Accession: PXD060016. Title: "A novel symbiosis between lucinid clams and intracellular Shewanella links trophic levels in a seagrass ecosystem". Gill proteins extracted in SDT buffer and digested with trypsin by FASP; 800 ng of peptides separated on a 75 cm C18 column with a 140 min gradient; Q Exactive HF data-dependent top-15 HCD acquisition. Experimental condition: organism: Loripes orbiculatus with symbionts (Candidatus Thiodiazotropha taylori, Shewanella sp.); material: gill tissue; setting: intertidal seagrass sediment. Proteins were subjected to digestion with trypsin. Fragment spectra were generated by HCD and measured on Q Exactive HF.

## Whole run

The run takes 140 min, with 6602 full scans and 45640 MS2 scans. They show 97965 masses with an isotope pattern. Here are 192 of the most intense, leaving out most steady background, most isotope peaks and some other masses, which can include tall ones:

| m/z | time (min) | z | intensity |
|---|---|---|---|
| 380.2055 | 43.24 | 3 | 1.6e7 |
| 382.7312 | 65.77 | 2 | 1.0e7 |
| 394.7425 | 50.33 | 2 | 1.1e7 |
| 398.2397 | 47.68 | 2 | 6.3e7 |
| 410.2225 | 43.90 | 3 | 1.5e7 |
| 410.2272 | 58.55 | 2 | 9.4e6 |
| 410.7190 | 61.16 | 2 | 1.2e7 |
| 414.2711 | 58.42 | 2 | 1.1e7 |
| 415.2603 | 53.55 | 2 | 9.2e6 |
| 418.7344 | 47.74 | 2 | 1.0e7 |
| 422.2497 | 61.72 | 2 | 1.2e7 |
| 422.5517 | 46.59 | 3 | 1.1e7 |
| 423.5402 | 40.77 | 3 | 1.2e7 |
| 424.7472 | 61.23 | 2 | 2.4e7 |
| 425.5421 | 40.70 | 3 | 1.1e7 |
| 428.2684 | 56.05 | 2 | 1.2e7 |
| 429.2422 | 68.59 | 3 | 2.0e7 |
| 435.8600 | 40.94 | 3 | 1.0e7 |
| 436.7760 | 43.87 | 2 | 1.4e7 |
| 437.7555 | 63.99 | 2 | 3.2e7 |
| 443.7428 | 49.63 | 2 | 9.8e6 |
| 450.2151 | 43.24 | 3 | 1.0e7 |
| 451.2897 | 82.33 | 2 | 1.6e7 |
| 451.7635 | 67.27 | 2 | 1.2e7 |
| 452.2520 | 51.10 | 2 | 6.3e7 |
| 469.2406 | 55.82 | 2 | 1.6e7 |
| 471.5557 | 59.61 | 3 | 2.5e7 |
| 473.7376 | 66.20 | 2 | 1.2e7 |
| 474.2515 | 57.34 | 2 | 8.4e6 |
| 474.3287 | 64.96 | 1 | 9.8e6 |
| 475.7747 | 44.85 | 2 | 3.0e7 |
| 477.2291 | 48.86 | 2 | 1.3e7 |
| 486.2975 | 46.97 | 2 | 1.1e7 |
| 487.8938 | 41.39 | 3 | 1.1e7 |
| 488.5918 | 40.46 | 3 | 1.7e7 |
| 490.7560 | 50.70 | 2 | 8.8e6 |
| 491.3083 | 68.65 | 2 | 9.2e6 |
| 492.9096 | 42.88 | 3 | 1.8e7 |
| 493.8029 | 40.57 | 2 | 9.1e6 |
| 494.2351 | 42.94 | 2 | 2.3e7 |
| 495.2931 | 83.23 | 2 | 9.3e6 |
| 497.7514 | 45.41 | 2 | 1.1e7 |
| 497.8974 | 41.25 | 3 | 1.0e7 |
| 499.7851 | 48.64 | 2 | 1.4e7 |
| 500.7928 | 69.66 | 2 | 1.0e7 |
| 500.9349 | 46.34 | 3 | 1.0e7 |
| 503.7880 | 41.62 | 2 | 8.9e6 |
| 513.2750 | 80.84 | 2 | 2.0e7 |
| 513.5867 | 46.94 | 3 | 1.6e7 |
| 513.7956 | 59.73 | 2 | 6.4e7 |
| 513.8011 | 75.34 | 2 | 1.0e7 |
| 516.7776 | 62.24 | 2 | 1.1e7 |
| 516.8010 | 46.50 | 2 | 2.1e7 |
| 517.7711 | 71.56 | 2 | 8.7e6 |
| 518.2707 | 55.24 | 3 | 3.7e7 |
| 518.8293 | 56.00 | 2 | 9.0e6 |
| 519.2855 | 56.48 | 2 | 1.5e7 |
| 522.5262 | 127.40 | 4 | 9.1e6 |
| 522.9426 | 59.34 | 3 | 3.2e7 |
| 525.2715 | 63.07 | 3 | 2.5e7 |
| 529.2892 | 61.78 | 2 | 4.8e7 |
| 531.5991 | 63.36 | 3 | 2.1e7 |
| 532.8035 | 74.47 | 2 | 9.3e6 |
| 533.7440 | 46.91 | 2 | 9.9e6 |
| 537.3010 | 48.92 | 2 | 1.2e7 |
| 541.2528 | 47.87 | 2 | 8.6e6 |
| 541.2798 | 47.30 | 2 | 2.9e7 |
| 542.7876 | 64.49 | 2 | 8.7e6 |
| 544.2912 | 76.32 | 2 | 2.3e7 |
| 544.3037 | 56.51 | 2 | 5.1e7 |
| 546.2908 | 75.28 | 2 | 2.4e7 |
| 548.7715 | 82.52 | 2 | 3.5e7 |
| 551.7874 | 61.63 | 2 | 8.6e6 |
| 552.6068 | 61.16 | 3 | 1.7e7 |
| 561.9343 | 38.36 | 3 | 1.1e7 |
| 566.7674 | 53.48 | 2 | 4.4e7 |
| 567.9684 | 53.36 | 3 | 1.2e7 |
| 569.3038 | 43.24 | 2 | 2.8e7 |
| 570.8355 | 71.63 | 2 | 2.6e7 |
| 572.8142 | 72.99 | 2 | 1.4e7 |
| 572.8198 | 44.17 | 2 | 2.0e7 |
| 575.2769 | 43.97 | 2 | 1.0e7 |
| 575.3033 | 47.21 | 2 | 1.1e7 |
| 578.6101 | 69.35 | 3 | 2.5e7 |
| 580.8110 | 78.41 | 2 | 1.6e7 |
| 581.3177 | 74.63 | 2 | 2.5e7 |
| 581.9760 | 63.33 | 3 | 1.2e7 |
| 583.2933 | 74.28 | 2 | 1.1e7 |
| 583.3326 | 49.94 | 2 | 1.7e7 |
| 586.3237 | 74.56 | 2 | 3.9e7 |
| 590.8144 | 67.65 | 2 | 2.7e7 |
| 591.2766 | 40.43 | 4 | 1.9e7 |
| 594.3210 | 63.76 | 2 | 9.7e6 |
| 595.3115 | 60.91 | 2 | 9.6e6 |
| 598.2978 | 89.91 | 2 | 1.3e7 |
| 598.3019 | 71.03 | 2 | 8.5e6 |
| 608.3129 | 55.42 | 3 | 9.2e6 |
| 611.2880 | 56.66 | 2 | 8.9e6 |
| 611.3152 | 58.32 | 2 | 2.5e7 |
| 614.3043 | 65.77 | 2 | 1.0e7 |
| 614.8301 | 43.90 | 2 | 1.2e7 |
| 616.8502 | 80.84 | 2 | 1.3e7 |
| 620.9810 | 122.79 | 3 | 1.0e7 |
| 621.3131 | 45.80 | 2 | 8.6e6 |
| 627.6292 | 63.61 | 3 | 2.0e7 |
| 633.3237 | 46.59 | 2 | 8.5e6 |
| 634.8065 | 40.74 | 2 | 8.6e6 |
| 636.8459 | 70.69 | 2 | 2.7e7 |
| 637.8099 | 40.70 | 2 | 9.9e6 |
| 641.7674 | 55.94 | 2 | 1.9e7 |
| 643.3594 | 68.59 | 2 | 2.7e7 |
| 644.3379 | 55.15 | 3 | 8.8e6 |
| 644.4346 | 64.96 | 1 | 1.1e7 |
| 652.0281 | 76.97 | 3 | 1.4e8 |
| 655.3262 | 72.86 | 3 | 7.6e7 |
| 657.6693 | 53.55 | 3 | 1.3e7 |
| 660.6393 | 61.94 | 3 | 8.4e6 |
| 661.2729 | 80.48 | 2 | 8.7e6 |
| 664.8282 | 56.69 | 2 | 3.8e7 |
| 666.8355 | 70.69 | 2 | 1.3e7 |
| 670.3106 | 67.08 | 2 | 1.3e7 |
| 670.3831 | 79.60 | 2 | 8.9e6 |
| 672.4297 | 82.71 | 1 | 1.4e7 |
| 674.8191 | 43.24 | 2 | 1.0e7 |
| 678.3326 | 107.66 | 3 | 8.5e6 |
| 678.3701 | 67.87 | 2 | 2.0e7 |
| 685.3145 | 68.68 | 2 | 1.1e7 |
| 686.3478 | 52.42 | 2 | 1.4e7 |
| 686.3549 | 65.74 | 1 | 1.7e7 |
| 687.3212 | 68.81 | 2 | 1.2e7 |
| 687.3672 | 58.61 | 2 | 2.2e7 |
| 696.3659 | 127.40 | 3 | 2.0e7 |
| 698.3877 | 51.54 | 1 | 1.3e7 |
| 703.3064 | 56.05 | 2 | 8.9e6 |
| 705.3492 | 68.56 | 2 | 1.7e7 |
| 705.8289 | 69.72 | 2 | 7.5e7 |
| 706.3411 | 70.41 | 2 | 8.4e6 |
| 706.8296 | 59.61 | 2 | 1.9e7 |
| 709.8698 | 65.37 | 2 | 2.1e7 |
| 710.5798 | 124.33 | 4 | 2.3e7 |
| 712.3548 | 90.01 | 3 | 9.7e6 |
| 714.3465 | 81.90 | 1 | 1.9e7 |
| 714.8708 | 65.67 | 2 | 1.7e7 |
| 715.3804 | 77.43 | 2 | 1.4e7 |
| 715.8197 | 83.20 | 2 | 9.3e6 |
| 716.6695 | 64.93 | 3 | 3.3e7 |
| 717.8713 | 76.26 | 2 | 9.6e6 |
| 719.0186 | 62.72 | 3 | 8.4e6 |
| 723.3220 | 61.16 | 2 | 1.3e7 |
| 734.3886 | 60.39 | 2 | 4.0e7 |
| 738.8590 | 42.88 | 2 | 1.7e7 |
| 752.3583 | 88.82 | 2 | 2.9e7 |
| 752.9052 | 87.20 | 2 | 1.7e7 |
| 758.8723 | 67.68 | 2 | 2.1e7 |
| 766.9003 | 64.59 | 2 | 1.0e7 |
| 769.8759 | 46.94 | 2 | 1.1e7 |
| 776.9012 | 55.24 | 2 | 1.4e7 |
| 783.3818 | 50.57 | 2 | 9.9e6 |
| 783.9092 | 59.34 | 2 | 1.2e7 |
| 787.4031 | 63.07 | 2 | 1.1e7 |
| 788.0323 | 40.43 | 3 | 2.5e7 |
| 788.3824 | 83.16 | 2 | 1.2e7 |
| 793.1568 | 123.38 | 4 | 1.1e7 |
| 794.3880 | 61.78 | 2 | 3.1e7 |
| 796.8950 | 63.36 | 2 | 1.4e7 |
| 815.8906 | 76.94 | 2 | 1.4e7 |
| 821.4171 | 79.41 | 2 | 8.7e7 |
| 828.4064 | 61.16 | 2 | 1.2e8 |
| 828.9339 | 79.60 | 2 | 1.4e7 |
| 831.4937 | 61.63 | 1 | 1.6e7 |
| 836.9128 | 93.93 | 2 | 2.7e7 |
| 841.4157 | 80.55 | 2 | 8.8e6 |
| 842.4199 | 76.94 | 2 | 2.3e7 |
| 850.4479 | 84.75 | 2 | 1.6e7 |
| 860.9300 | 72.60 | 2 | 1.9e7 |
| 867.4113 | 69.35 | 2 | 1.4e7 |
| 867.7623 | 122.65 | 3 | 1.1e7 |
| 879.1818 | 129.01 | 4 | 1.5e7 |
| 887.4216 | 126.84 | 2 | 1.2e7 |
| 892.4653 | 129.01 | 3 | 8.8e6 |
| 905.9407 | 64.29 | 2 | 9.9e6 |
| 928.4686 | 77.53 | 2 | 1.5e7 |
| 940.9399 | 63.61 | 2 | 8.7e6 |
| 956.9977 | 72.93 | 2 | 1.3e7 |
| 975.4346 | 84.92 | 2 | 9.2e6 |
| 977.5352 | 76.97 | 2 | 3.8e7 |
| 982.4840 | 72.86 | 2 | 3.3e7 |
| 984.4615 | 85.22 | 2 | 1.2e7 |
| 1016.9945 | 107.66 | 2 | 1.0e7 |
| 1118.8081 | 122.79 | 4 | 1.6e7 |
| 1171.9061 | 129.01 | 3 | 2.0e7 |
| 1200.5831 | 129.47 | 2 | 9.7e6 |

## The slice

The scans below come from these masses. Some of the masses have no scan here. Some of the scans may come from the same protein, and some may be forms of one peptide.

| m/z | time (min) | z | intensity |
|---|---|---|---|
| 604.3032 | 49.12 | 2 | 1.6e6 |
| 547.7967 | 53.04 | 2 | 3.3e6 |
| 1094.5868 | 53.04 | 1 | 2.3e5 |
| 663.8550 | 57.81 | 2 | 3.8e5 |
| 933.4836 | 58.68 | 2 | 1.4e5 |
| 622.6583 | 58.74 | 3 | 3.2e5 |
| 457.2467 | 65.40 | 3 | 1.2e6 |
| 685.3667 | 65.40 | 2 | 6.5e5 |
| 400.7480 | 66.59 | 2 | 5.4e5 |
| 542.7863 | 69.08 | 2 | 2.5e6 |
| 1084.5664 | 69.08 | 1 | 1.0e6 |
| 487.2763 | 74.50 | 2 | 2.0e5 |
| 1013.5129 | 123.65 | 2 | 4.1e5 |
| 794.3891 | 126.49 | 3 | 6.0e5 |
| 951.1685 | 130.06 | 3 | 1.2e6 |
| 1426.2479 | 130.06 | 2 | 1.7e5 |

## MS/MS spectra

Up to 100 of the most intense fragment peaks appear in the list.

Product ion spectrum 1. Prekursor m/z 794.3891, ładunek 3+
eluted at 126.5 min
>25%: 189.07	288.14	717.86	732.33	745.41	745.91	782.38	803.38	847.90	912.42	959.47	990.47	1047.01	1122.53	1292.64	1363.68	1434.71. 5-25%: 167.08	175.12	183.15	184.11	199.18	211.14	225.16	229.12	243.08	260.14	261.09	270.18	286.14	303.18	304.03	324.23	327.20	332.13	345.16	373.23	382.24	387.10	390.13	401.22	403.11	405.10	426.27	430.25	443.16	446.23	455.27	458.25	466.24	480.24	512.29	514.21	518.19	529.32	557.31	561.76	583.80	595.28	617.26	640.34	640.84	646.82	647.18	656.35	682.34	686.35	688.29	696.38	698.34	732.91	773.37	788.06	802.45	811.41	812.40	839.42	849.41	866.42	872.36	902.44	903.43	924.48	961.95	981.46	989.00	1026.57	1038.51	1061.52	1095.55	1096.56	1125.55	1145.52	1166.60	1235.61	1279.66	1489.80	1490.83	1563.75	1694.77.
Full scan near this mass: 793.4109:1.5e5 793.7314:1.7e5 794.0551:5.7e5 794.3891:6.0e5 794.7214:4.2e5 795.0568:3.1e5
Candidate: MGVLGVEMEAAGLYGVAHEYGAR as its M+1 isotope (prob. 90%)
What each peak is:
y1: 175.12
b2: 189.07
internal VE: 229.12
internal EM-H2O: 243.08
a3: 260.14
internal EM: 261.09
internal GVL: 270.18
internal GVE: 286.14
b3: 288.14
y3: 303.18
internal GVLG: 327.20
internal MEA: 332.13
a4: 373.23
internal EME: 390.13
b4: 401.22
a5: 430.25
b5: 458.25
y4: 466.24
y9²⁺: 480.24
a6: 529.32
b6: 557.31
y10²⁺: 561.76
y5: 595.28
y12²⁺: 646.82
y13²⁺: 682.34
b7: 686.35
y20³⁺: 698.34
y14²⁺: 717.86
y6: 732.33
y15-H2O²⁺: 773.37
y15²⁺: 782.38
y7: 803.38
y16²⁺: 847.90
y8: 902.44
y17²⁺: 912.42
y9: 959.47
y18²⁺: 961.95
y19-H2O²⁺: 981.46
y19²⁺: 990.47
y20²⁺: 1047.01
y10: 1122.53
b12: 1145.52
y11: 1235.61
y12: 1292.64
y13: 1363.68
y14: 1434.71
y15: 1563.75
y16: 1694.77

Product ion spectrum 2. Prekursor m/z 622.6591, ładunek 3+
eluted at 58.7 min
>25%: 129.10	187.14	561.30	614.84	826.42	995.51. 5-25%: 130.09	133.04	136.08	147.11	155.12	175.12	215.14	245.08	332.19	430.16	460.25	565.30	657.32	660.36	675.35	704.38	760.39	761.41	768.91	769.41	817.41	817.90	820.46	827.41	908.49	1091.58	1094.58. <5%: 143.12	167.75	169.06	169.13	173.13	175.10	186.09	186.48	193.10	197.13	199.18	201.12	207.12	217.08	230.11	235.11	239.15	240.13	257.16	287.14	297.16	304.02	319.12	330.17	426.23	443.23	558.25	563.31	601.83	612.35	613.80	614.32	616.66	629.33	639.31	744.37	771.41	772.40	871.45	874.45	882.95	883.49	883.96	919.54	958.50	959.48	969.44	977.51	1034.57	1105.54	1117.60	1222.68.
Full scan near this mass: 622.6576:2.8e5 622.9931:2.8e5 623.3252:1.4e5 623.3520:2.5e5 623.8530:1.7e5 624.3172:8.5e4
Candidate: TLDEGQKVSFTVTQGQK (prob. 99%)
Source protein: Cold-shock protein (E2650_07700, A0A073KN82, Shewanella xiamenensis)
What each peak is:
y1-H2O: 129.10
y1-NH3: 130.09
y1: 147.11
internal TV-CO: 173.13
internal GQ: 186.09
a2: 187.14
b2-H2O: 197.13
internal TV: 201.12
b2: 215.14
internal DE-CO: 217.08
internal TQ: 230.11
internal SF: 235.11
internal DE: 245.08
y2-H2O: 257.16
internal TQG: 287.14
b3: 330.17
y3: 332.19
internal DEGQ: 430.16
y4-NH3: 443.23
y4: 460.25
y5: 561.30
parent-H2O³⁺: 616.66
y6: 660.36
y13²⁺: 704.38
y14-NH3²⁺: 760.39
y7: 761.41
y14²⁺: 768.91
y14²⁺ M+1: 769.41
b7: 772.40
y15-H2O²⁺: 817.41
y15-NH3²⁺: 817.90
y15²⁺: 826.42
b8: 871.45
y16-NH3²⁺: 874.45
y16²⁺: 882.95
y8: 908.49
b9: 958.50
y9-H2O: 977.51
y9: 995.51
y10: 1094.58
b10: 1105.54
y11: 1222.68

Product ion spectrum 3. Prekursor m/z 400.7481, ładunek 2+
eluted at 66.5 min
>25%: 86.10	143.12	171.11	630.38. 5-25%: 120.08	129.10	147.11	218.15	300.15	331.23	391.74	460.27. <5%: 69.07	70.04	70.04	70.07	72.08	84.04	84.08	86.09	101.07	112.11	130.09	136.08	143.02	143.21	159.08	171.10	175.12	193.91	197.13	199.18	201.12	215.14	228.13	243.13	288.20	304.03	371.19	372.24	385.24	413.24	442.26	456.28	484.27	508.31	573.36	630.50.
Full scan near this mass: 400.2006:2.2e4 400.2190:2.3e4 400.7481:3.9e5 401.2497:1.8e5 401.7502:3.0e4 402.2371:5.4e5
Candidate: GIGLELAK (prob. 30%); alternatively GLGLEIAK (prob. 30%); alternatively GLGIEIAK (prob. 30%)
Source protein: SDR family oxidoreductase (KME65_19870, A0A944MCP8, Candidatus Thiodiazotropha)
What each peak is, assuming the first:
immonium E-H2O: 84.04
immonium K-NH3: 84.08
immonium L/I: 86.10
y1-H2O: 129.10
y1-NH3: 130.09
a2: 143.12
y1: 147.11
b2: 171.11
y2-NH3: 201.12
internal LE-CO: 215.14
y2: 218.15
b3: 228.13
internal LE: 243.13
internal GLE: 300.15
y3: 331.23
y7²⁺: 372.24
parent-H2O²⁺: 391.74
internal IGLE: 413.24
y4-H2O: 442.26
y4: 460.27
y5: 573.36
y6: 630.38

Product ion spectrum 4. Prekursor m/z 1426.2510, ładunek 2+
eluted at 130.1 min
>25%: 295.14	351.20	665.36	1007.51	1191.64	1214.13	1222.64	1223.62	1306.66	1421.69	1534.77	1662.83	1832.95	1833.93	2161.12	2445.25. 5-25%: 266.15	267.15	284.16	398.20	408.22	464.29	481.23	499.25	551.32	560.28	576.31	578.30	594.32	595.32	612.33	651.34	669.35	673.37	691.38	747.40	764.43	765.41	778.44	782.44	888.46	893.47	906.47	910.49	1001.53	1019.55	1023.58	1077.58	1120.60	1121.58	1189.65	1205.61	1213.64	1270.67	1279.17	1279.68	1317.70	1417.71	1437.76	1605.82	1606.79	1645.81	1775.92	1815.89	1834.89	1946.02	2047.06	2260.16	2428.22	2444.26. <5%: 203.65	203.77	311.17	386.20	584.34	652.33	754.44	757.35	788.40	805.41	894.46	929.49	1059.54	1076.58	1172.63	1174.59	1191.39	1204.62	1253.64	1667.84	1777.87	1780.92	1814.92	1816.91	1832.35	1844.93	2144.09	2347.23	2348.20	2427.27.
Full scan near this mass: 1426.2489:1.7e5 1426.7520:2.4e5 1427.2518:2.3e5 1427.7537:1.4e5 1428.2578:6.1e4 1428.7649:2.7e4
Candidate: FFIPSVNTLGQGALDDAINDINALGFK as its M+1 isotope (prob. 60%); alternatively FFIPSVNTLGQGALDDAIN[+0.9840]DINALGFK (prob. 10%); alternatively FFIPSVNTLGQGALDDAINDIN[+0.9840]ALGFK (prob. 10%)
What each peak is, assuming the first:
a2: 267.15
b2: 295.14
y3: 351.20
b3: 408.22
y4: 464.29
b6-H2O: 673.37
b6: 691.38
b7-NH3: 788.40
b7: 805.41
b8-H2O: 888.46
b8: 906.47
b9-H2O: 1001.53
b9: 1019.55
b10-NH3: 1059.54
b10: 1076.58
b10 M+1: 1077.58
y22-NH3²⁺: 1121.58
b11: 1204.62
y18-NH3: 1814.92

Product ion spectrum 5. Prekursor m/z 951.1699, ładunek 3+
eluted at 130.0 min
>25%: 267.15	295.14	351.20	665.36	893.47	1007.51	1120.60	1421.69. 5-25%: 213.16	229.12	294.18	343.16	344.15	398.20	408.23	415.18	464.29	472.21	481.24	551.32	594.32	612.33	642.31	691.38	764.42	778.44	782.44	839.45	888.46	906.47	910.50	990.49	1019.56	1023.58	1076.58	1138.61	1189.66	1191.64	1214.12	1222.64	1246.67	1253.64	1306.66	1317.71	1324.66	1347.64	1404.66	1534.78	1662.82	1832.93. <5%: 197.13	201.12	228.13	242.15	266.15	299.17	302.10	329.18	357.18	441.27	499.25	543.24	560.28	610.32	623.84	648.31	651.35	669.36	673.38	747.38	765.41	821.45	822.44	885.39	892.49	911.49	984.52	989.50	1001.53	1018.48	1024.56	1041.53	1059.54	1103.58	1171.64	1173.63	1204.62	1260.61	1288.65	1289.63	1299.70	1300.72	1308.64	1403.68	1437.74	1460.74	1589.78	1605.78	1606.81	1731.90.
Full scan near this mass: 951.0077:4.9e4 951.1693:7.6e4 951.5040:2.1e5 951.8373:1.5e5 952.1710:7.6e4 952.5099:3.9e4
Candidate: FFIPSVNTLGQGALDDAINDINALGFK as its M+1 isotope (prob. 75%); alternatively FFIPSVNTLGQGALDDAIN[+0.9840]DINALGFK (prob. 5%); alternatively FFIPSVNTLGQGALDDAINDIN[+0.9840]ALGFK (prob. 5%)
What each peak is, assuming the first:
internal GAL: 242.15
a2: 267.15
y2: 294.18
b2: 295.14
internal LGQ: 299.17
internal DDA: 302.10
internal NTL: 329.18
internal IND: 343.16
internal LDD: 344.15
y3: 351.20
internal GALD: 357.18
internal PSVN: 398.20
b3: 408.23
internal ALDD: 415.18
y4: 464.29
internal PSVNT: 499.25
internal PSVNTL: 612.33
b6-H2O: 673.38
b6: 691.38
b8-H2O: 888.46
b8: 906.47
b9-H2O: 1001.53
b9: 1019.56
b10-NH3: 1059.54
b10: 1076.58

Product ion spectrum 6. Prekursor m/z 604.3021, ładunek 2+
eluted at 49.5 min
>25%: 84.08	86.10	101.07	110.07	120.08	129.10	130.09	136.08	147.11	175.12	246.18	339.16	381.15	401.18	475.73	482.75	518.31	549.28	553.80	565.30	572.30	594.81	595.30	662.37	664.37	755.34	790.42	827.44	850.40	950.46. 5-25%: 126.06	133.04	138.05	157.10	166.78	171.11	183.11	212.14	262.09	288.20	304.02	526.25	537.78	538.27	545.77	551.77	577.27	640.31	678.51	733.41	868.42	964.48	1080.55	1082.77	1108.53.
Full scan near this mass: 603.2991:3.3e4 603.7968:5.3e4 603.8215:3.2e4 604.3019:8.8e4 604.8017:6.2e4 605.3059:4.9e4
Candidate: VGTC[+57.0215]GAISTDVK (prob. 99%)
Source protein: Purine nucleoside phosphorylase DeoD-type (deoD_1, A0A379YNM3, Shewanella algae)
What each peak is:
immonium K-NH3: 84.08
immonium L/I: 86.10
a2: 129.10
y1-NH3: 130.09
immonium C(cam): 133.04
y1: 147.11
b2: 157.10
y2: 246.18
y9²⁺: 475.73
y10²⁺: 526.25
y11-H2O²⁺: 545.77
y5: 549.28
parent-H2O²⁺: 595.30
y6: 662.37
y7: 733.41
y8: 790.42
y9: 950.46
y11: 1108.53

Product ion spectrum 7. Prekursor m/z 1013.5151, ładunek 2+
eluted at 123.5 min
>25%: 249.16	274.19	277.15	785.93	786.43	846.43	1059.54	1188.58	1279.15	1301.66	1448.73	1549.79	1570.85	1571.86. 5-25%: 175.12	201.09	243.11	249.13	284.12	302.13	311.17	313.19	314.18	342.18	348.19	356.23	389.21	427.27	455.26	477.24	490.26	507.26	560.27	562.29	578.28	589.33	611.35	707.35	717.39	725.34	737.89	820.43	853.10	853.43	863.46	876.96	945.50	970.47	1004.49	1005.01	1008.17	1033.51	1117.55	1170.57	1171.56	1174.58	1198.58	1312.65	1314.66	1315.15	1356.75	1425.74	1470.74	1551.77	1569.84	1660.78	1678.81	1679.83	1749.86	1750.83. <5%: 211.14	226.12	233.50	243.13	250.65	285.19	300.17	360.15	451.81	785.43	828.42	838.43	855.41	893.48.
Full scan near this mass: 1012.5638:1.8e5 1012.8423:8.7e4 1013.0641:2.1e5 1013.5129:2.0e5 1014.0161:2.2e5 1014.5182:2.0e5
Candidate: YIAETFLENVEQVTDVR (prob. 99%)
Source protein: Purine nucleoside phosphorylase DeoD-type (deoD_1, A0A379YNM3, Shewanella algae)
What each peak is:
y1: 175.12
internal AE: 201.09
internal LE: 243.13
a2: 249.16
y2: 274.19
b2: 277.15
internal AET-H2O: 284.12
internal AET: 302.13
b3: 348.19
y3: 389.21
b4: 477.24
y4: 490.26
b5-H2O: 560.27
b5: 578.28
y5: 589.33
y6: 717.39
b6: 725.34
y7-H2O: 828.42
b7: 838.43
y7: 846.43
y8: 945.50
y9: 1059.54
y10-H2O: 1170.57
y10-NH3: 1171.56
y10: 1188.58
y11: 1301.66
y12: 1448.73
y13: 1549.79
y15: 1749.86

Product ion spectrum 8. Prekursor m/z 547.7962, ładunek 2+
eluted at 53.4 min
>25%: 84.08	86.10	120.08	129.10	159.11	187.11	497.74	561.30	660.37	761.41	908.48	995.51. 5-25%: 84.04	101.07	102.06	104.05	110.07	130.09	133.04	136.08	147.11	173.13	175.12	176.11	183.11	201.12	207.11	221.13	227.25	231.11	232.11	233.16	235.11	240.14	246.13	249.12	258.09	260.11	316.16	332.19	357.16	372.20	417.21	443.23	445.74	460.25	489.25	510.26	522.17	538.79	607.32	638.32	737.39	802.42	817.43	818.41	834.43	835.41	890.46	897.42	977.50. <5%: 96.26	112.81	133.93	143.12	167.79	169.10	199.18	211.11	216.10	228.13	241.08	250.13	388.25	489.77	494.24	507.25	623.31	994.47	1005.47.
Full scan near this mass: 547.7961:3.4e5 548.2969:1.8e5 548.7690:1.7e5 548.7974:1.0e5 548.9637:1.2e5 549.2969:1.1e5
Compared with scan 2, this peptide measures about 771.38 Da lighter. Recurring here: that scan's y1, y3, y4, y5, y6, y7, y8 and y9.
Candidate: VSFTVTQGQK (prob. 99%)
Source protein: Cold-shock protein (E2650_07700, A0A073KN82, Shewanella xiamenensis)
What each peak is:
immonium Q-NH3: 84.04
immonium K-NH3: 84.08
immonium Q: 101.07
immonium F: 120.08
y1-H2O: 129.10
y1-NH3: 130.09
y1: 147.11
a2: 159.11
b2-H2O: 169.10
internal TV-CO: 173.13
internal TV-H2O: 183.11
b2: 187.11
internal TV: 201.12
internal SF-CO: 207.11
internal FT-CO: 221.13
internal FT-H2O: 231.11
internal SF: 235.11
internal FT: 249.12
b3-H2O: 316.16
y3: 332.19
y7-H2O²⁺: 372.20
b4-H2O: 417.21
y4-NH3: 443.23
y8-H2O²⁺: 445.74
y4: 460.25
y9-H2O²⁺: 489.25
parent-H2O²⁺: 538.79
y5: 561.30
y6: 660.37
y7: 761.41
y8: 908.48
y9-H2O: 977.50
y9: 995.51

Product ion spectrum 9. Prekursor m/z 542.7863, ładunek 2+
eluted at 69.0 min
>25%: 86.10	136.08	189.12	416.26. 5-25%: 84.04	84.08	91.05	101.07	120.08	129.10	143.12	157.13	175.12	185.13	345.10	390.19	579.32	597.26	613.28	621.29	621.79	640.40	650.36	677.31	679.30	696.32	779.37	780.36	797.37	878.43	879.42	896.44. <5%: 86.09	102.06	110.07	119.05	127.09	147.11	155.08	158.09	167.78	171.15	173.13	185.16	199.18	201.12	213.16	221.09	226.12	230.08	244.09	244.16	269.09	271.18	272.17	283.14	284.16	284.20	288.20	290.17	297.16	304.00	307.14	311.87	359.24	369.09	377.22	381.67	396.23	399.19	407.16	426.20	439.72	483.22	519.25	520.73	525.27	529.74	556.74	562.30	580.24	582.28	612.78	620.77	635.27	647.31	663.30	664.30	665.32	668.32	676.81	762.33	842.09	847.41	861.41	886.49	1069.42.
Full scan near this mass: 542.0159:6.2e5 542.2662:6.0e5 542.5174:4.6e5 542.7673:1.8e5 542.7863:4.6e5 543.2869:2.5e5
Candidate: GPQAENVTVIG (prob. 90%)
Source protein: Cold-shock protein (E2650_07700, A0A073KN82, Shewanella xiamenensis)
What each peak is:
immonium E-H2O: 84.04
immonium L/I: 86.10
immonium Q: 101.07
immonium E: 102.06
a2: 127.09
b2: 155.08
y2: 189.12
b3: 283.14
internal PQA: 297.16
internal PQAE: 426.20
b5: 483.22
b6: 597.26
b7-NH3: 679.30
b7: 696.32
b8-H2O: 779.37
b8: 797.37
b9-H2O: 878.43
b9-NH3: 879.42
b9: 896.44

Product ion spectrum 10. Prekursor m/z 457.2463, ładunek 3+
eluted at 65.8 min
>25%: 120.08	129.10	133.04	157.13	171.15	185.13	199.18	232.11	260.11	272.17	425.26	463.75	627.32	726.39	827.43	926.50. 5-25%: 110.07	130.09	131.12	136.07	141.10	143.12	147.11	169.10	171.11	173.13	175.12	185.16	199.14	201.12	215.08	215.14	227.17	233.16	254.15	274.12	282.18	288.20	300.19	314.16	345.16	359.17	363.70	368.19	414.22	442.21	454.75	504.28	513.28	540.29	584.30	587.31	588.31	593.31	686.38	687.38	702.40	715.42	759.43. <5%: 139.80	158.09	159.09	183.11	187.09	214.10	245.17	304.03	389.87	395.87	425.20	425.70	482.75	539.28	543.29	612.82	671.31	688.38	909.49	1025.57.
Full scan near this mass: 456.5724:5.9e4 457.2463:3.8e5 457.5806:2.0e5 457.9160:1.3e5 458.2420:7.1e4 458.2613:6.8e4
Candidate: ALC[+57.0215]VVTVSDHIR (prob. 99%)
Source protein: Purine nucleoside phosphorylase DeoD-type (deoD_1, A0A379YNM3, Shewanella algae)
What each peak is:
immonium H: 110.07
immonium C(cam): 133.04
a2: 157.13
y1-NH3: 158.09
internal VV-CO: 171.15
internal VT-CO: 173.13
y1: 175.12
internal VT-H2O: 183.11
b2: 185.13
internal VV: 199.14
internal VT: 201.12
internal C[+57.0215]V-CO: 232.11
internal C[+57.0215]V: 260.11
internal LC[+57.0215]: 274.12
internal VVT-H2O: 282.18
y2: 288.20
internal VVT: 300.19
y5²⁺: 314.16
b3: 345.16
internal C[+57.0215]VV: 359.17
y6²⁺: 363.70
y10³⁺: 395.87
y7²⁺: 414.22
y3: 425.26
y8-H2O²⁺: 454.75
y8²⁺: 463.75
y9-H2O²⁺: 504.28
y9²⁺: 513.28
y4: 540.29
b5: 543.29
y10-H2O²⁺: 584.30
y10²⁺: 593.31
y5: 627.32
y6: 726.39
y7: 827.43
y8-NH3: 909.49
y8: 926.50
y9: 1025.57

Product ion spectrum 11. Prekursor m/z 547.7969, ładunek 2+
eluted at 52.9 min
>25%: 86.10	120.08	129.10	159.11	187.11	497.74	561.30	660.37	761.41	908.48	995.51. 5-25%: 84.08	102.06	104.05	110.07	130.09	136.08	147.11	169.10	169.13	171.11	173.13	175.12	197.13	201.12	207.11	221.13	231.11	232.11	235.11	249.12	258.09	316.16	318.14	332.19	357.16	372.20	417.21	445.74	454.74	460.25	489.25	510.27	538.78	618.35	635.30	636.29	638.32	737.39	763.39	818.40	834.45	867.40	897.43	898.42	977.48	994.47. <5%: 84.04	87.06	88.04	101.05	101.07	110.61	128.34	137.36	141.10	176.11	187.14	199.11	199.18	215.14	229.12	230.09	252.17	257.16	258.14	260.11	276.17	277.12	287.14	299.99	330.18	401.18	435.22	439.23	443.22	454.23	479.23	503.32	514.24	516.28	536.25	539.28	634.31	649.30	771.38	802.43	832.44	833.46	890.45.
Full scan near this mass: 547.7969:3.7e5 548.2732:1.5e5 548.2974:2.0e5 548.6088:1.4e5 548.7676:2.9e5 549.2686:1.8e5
The same precursor as scan 8 and at about the same time. Shared peaks include that scan's y1, y3, y4, y5, y6, y7, y8 and y9.
Candidate: VSFTVTQGQK (prob. 99%)
Source protein: Cold-shock protein (E2650_07700, A0A073KN82, Shewanella xiamenensis)
What each peak is:
immonium Q-NH3: 84.04
immonium K-NH3: 84.08
immonium Q: 101.07
immonium F: 120.08
y1-H2O: 129.10
y1-NH3: 130.09
y1: 147.11
a2: 159.11
b2-H2O: 169.10
internal TV-CO: 173.13
b2: 187.11
internal TV: 201.12
internal SF-CO: 207.11
internal FT-CO: 221.13
internal FT-H2O: 231.11
internal SF: 235.11
internal FT: 249.12
y2-H2O: 257.16
y2-NH3: 258.14
internal TQG: 287.14
b3-H2O: 316.16
y3: 332.19
y7-H2O²⁺: 372.20
b4-H2O: 417.21
b4: 435.22
y4-NH3: 443.22
y8-H2O²⁺: 445.74
y8²⁺: 454.74
y4: 460.25
y9-H2O²⁺: 489.25
b5-H2O: 516.28
parent-H2O²⁺: 538.78
parent-NH3²⁺: 539.28
y5: 561.30
y6: 660.37
y7: 761.41
b7: 763.39
y8: 908.48
y9: 995.51

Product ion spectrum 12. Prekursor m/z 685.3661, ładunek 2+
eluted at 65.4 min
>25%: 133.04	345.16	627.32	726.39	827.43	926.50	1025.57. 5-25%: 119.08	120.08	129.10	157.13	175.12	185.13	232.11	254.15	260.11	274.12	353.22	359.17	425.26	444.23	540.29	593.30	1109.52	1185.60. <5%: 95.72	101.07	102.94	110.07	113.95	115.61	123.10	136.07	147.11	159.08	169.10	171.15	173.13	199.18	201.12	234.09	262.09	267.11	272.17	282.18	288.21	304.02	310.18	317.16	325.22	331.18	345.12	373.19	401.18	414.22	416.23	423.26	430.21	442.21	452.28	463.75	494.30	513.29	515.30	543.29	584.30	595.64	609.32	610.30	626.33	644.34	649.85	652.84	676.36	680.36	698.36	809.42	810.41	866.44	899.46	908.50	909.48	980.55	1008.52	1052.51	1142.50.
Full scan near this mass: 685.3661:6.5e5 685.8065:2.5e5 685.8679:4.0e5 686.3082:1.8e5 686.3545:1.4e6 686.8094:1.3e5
The same neutral mass as scan 10, at another charge and at about the same time. Shared peaks include scan 10's y6, y7, y7²⁺, y8, y8²⁺, y9, y9²⁺ and y10²⁺.
Candidate: ALC[+57.0215]VVTVSDHIR (prob. 99%)
Source protein: Purine nucleoside phosphorylase DeoD-type (deoD_1, A0A379YNM3, Shewanella algae)
What each peak is:
immonium H: 110.07
immonium C(cam): 133.04
a2: 157.13
internal VT-CO: 173.13
y1: 175.12
b2: 185.13
internal VT: 201.12
internal C[+57.0215]V-CO: 232.11
internal C[+57.0215]V: 260.11
internal LC[+57.0215]: 274.12
y2: 288.21
a3: 317.16
b3: 345.16
internal C[+57.0215]VV: 359.17
internal LC[+57.0215]V: 373.19
y7²⁺: 414.22
a4: 416.23
y3: 425.26
b4: 444.23
y8²⁺: 463.75
y9²⁺: 513.29
a5: 515.30
y4: 540.29
b5: 543.29
y10-H2O²⁺: 584.30
y10²⁺: 593.30
y5-NH3: 610.30
b6-H2O: 626.33
y5: 627.32
b6: 644.34
y11²⁺: 649.85
parent-H2O²⁺: 676.36
y6: 726.39
y7-H2O: 809.42
y7-NH3: 810.41
y7: 827.43
y8-H2O: 908.50
y8-NH3: 909.48
y8: 926.50
y9: 1025.57
y10: 1185.60

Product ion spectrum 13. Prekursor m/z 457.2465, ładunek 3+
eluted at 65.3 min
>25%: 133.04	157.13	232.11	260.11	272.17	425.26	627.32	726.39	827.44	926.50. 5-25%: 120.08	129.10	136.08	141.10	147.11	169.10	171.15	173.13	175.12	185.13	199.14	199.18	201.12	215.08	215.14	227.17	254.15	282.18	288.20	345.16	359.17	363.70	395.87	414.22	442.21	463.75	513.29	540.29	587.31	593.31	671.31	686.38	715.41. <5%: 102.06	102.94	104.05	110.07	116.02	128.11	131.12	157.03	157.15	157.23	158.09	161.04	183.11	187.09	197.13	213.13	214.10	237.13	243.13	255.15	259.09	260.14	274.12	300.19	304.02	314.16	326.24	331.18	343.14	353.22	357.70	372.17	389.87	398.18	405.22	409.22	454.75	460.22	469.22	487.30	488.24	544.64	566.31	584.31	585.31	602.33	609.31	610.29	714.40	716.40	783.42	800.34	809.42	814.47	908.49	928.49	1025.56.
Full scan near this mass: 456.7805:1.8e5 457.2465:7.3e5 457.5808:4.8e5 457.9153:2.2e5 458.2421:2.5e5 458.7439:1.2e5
Same neutral mass as scan 12, at another charge and at about the same time. The peaks in common include that scan's y6, y7, y7²⁺, y8, y8²⁺, y9, y9²⁺ and y10²⁺.
Candidate: ALC[+57.0215]VVTVSDHIR (prob. 99%)
Source protein: Purine nucleoside phosphorylase DeoD-type (deoD_1, A0A379YNM3, Shewanella algae)
What each peak is:
immonium H: 110.07
immonium C(cam): 133.04
a2: 157.13
y1-NH3: 158.09
internal VV-CO: 171.15
internal VT-CO: 173.13
y1: 175.12
internal VT-H2O: 183.11
b2: 185.13
internal VV: 199.14
internal VT: 201.12
y3²⁺: 213.13
internal C[+57.0215]V-CO: 232.11
internal C[+57.0215]V: 260.11
internal LC[+57.0215]: 274.12
internal VVT-H2O: 282.18
y2: 288.20
internal VVT: 300.19
y5²⁺: 314.16
b3: 345.16
internal C[+57.0215]VV: 359.17
y6²⁺: 363.70
y10³⁺: 395.87
y7-H2O²⁺: 405.22
y7²⁺: 414.22
y3: 425.26
y8-H2O²⁺: 454.75
internal C[+57.0215]VVT: 460.22
y8²⁺: 463.75
y9²⁺: 513.29
y4: 540.29
y10²⁺: 593.31
y5-H2O: 609.31
y5: 627.32
y6: 726.39
y7-H2O: 809.42
y7: 827.44
y8-H2O: 908.49
y8: 926.50
y9: 1025.56
Likely also present: LLVVTDPR [z=2] - b2 227.17, y2 272.17, b3 326.24, y4 488.24, y5 587.31, y6 686.38

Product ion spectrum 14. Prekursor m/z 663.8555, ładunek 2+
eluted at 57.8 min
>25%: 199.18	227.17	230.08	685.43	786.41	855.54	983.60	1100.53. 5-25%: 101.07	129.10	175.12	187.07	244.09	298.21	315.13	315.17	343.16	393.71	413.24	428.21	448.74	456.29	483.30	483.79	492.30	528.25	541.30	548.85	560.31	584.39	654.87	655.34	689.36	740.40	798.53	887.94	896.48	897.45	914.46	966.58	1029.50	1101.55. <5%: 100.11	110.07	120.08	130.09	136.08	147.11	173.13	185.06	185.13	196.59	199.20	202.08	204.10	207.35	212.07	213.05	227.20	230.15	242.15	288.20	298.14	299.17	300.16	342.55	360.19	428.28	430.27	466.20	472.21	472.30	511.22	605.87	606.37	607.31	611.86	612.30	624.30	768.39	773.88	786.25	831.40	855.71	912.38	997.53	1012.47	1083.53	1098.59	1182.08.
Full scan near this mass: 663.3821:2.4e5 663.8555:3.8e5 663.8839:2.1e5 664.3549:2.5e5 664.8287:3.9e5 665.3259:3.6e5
Candidate: LLADQPEGTNIR (prob. 99%)
What each peak is:
immonium Q: 101.07
y1: 175.12
internal LA: 185.13
internal AD: 187.07
a2: 199.18
b2: 227.17
internal DQ: 244.09
y2: 288.20
b3: 298.21
internal LAD: 300.16
internal ADQ: 315.13
y7²⁺: 393.71
b4: 413.24
internal LADQ: 428.21
y8-H2O²⁺: 448.74
b5: 541.30
y5: 560.31
y11²⁺: 607.31
parent-NH3²⁺: 655.34
y6: 689.36
y7-H2O: 768.39
y7: 786.41
y8-NH3: 897.45
y8: 914.46
y9-NH3: 1012.47
y9: 1029.50
y10: 1100.53

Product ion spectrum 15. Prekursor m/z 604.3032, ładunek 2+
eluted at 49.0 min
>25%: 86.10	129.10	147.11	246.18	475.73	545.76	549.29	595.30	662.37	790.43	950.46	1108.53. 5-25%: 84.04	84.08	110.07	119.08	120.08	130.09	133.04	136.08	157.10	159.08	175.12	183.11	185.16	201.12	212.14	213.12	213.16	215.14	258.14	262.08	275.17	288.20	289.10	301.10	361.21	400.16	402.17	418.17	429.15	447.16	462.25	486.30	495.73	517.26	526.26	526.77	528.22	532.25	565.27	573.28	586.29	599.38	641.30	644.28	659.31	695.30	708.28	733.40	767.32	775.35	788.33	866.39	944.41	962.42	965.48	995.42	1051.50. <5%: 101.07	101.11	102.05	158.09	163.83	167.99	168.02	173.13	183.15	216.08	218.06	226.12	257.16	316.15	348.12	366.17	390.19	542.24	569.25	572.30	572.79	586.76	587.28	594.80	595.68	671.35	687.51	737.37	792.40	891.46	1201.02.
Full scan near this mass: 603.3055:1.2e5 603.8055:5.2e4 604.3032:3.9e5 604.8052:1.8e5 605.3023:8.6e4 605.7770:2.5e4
Same precursor as scan 6 and at about the same time. The peaks in common include that scan's y5, y6, y7, y8, y9, y9²⁺, y10²⁺ and y11.
Candidate: VGTC[+57.0215]GAISTDVK (prob. 99%)
Source protein: Purine nucleoside phosphorylase DeoD-type (deoD_1, A0A379YNM3, Shewanella algae)
What each peak is:
immonium K-NH3: 84.08
immonium L/I: 86.10
immonium K: 101.11
a2: 129.10
y1-NH3: 130.09
immonium C(cam): 133.04
y1: 147.11
b2: 157.10
internal GT: 159.08
internal IS-CO: 173.13
internal IS-H2O: 183.11
internal IS: 201.12
internal C[+57.0215]G: 218.06
y2: 246.18
b3: 258.14
internal TC[+57.0215]: 262.08
internal C[+57.0215]GA: 289.10
internal TDV: 316.15
y3: 361.21
b4-H2O: 400.16
b4: 418.17
y4: 462.25
y9²⁺: 475.73
y10-H2O²⁺: 517.26
y10²⁺: 526.26
b6-H2O: 528.22
y11-H2O²⁺: 545.76
y5: 549.29
parent-H2O²⁺: 595.30
b7-H2O: 641.30
b7: 659.31
y6: 662.37
y7: 733.40
y8: 790.43
b10-H2O: 944.41
y9: 950.46
b10: 962.42
y10: 1051.50
y11: 1108.53

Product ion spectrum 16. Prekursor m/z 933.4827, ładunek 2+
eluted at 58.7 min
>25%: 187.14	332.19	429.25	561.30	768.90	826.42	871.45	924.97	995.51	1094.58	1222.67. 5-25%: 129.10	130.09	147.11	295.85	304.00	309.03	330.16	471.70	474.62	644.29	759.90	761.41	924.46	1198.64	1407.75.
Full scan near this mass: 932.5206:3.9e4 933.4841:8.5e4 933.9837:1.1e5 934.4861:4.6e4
Same neutral mass as scan 2, in a different charge state and at about the same time. The peaks in common include that scan's y3, y5, y7, y9, y10, y11, y14²⁺ and y15²⁺.
Candidate: TLDEGQKVSFTVTQGQK (prob. 99%)
Source protein: Cold-shock protein (E2650_07700, A0A073KN82, Shewanella xiamenensis)
What each peak is:
y1-H2O: 129.10
y1-NH3: 130.09
y1: 147.11
a2: 187.14
b3: 330.16
y3: 332.19
y5: 561.30
b6: 644.29
y14-H2O²⁺: 759.90
y7: 761.41
y14²⁺: 768.90
y15²⁺: 826.42
b8: 871.45
parent-NH3²⁺: 924.97
y9: 995.51
y10: 1094.58
y11: 1222.67
y13: 1407.75

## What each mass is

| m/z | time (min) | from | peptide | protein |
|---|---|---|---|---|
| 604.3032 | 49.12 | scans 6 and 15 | VGTC[+57.0215]GAISTDVK | Purine nucleoside phosphorylase DeoD-type (A0A379YNM3) |
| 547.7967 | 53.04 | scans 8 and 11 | VSFTVTQGQK | Cold-shock protein (A0A073KN82) |
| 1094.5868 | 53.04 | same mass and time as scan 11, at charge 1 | VSFTVTQGQK | Cold-shock protein (A0A073KN82) |
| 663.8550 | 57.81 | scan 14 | LLADQPEGTNIR | - |
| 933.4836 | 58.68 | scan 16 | TLDEGQKVSFTVTQGQK | Cold-shock protein (A0A073KN82) |
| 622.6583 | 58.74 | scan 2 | TLDEGQKVSFTVTQGQK | Cold-shock protein (A0A073KN82) |
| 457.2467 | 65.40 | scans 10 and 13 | ALC[+57.0215]VVTVSDHIR | Purine nucleoside phosphorylase DeoD-type (A0A379YNM3) |
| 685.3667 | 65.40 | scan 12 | ALC[+57.0215]VVTVSDHIR | Purine nucleoside phosphorylase DeoD-type (A0A379YNM3) |
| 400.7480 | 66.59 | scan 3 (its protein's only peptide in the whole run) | GIGLELAK (I or L uncertain) | SDR family oxidoreductase (A0A944MCP8) (rests on one peptide) |
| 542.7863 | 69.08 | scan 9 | GPQAENVTVIG | Cold-shock protein (A0A073KN82) |
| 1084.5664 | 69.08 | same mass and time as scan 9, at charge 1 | GPQAENVTVIG | Cold-shock protein (A0A073KN82) |
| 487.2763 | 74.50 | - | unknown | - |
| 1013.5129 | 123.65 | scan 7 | YIAETFLENVEQVTDVR | Purine nucleoside phosphorylase DeoD-type (A0A379YNM3) |
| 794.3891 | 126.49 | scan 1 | MGVLGVEMEAAGLYGVAHEYGAR as its M+1 isotope | - |
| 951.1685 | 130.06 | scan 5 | FFIPSVNTLGQGALDDAINDINALGFK as its M+1 isotope (uncertain) | - |
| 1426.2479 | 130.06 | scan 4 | FFIPSVNTLGQGALDDAINDINALGFK as its M+1 isotope (uncertain) | - |

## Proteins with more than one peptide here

- Scans 2, 8, 9, 11 and 16: 3 peptides of Cold-shock protein (E2650_07700, A0A073KN82, Shewanella xiamenensis). These scans cover residues 42-69 of its 69 residues.
- Scans 6, 7, 10, 12, 13 and 15: 3 peptides of Purine nucleoside phosphorylase DeoD-type (deoD_1, A0A379YNM3, Shewanella algae). These scans cover residues 28-44, 89-100 and 197-208 of its 236 residues.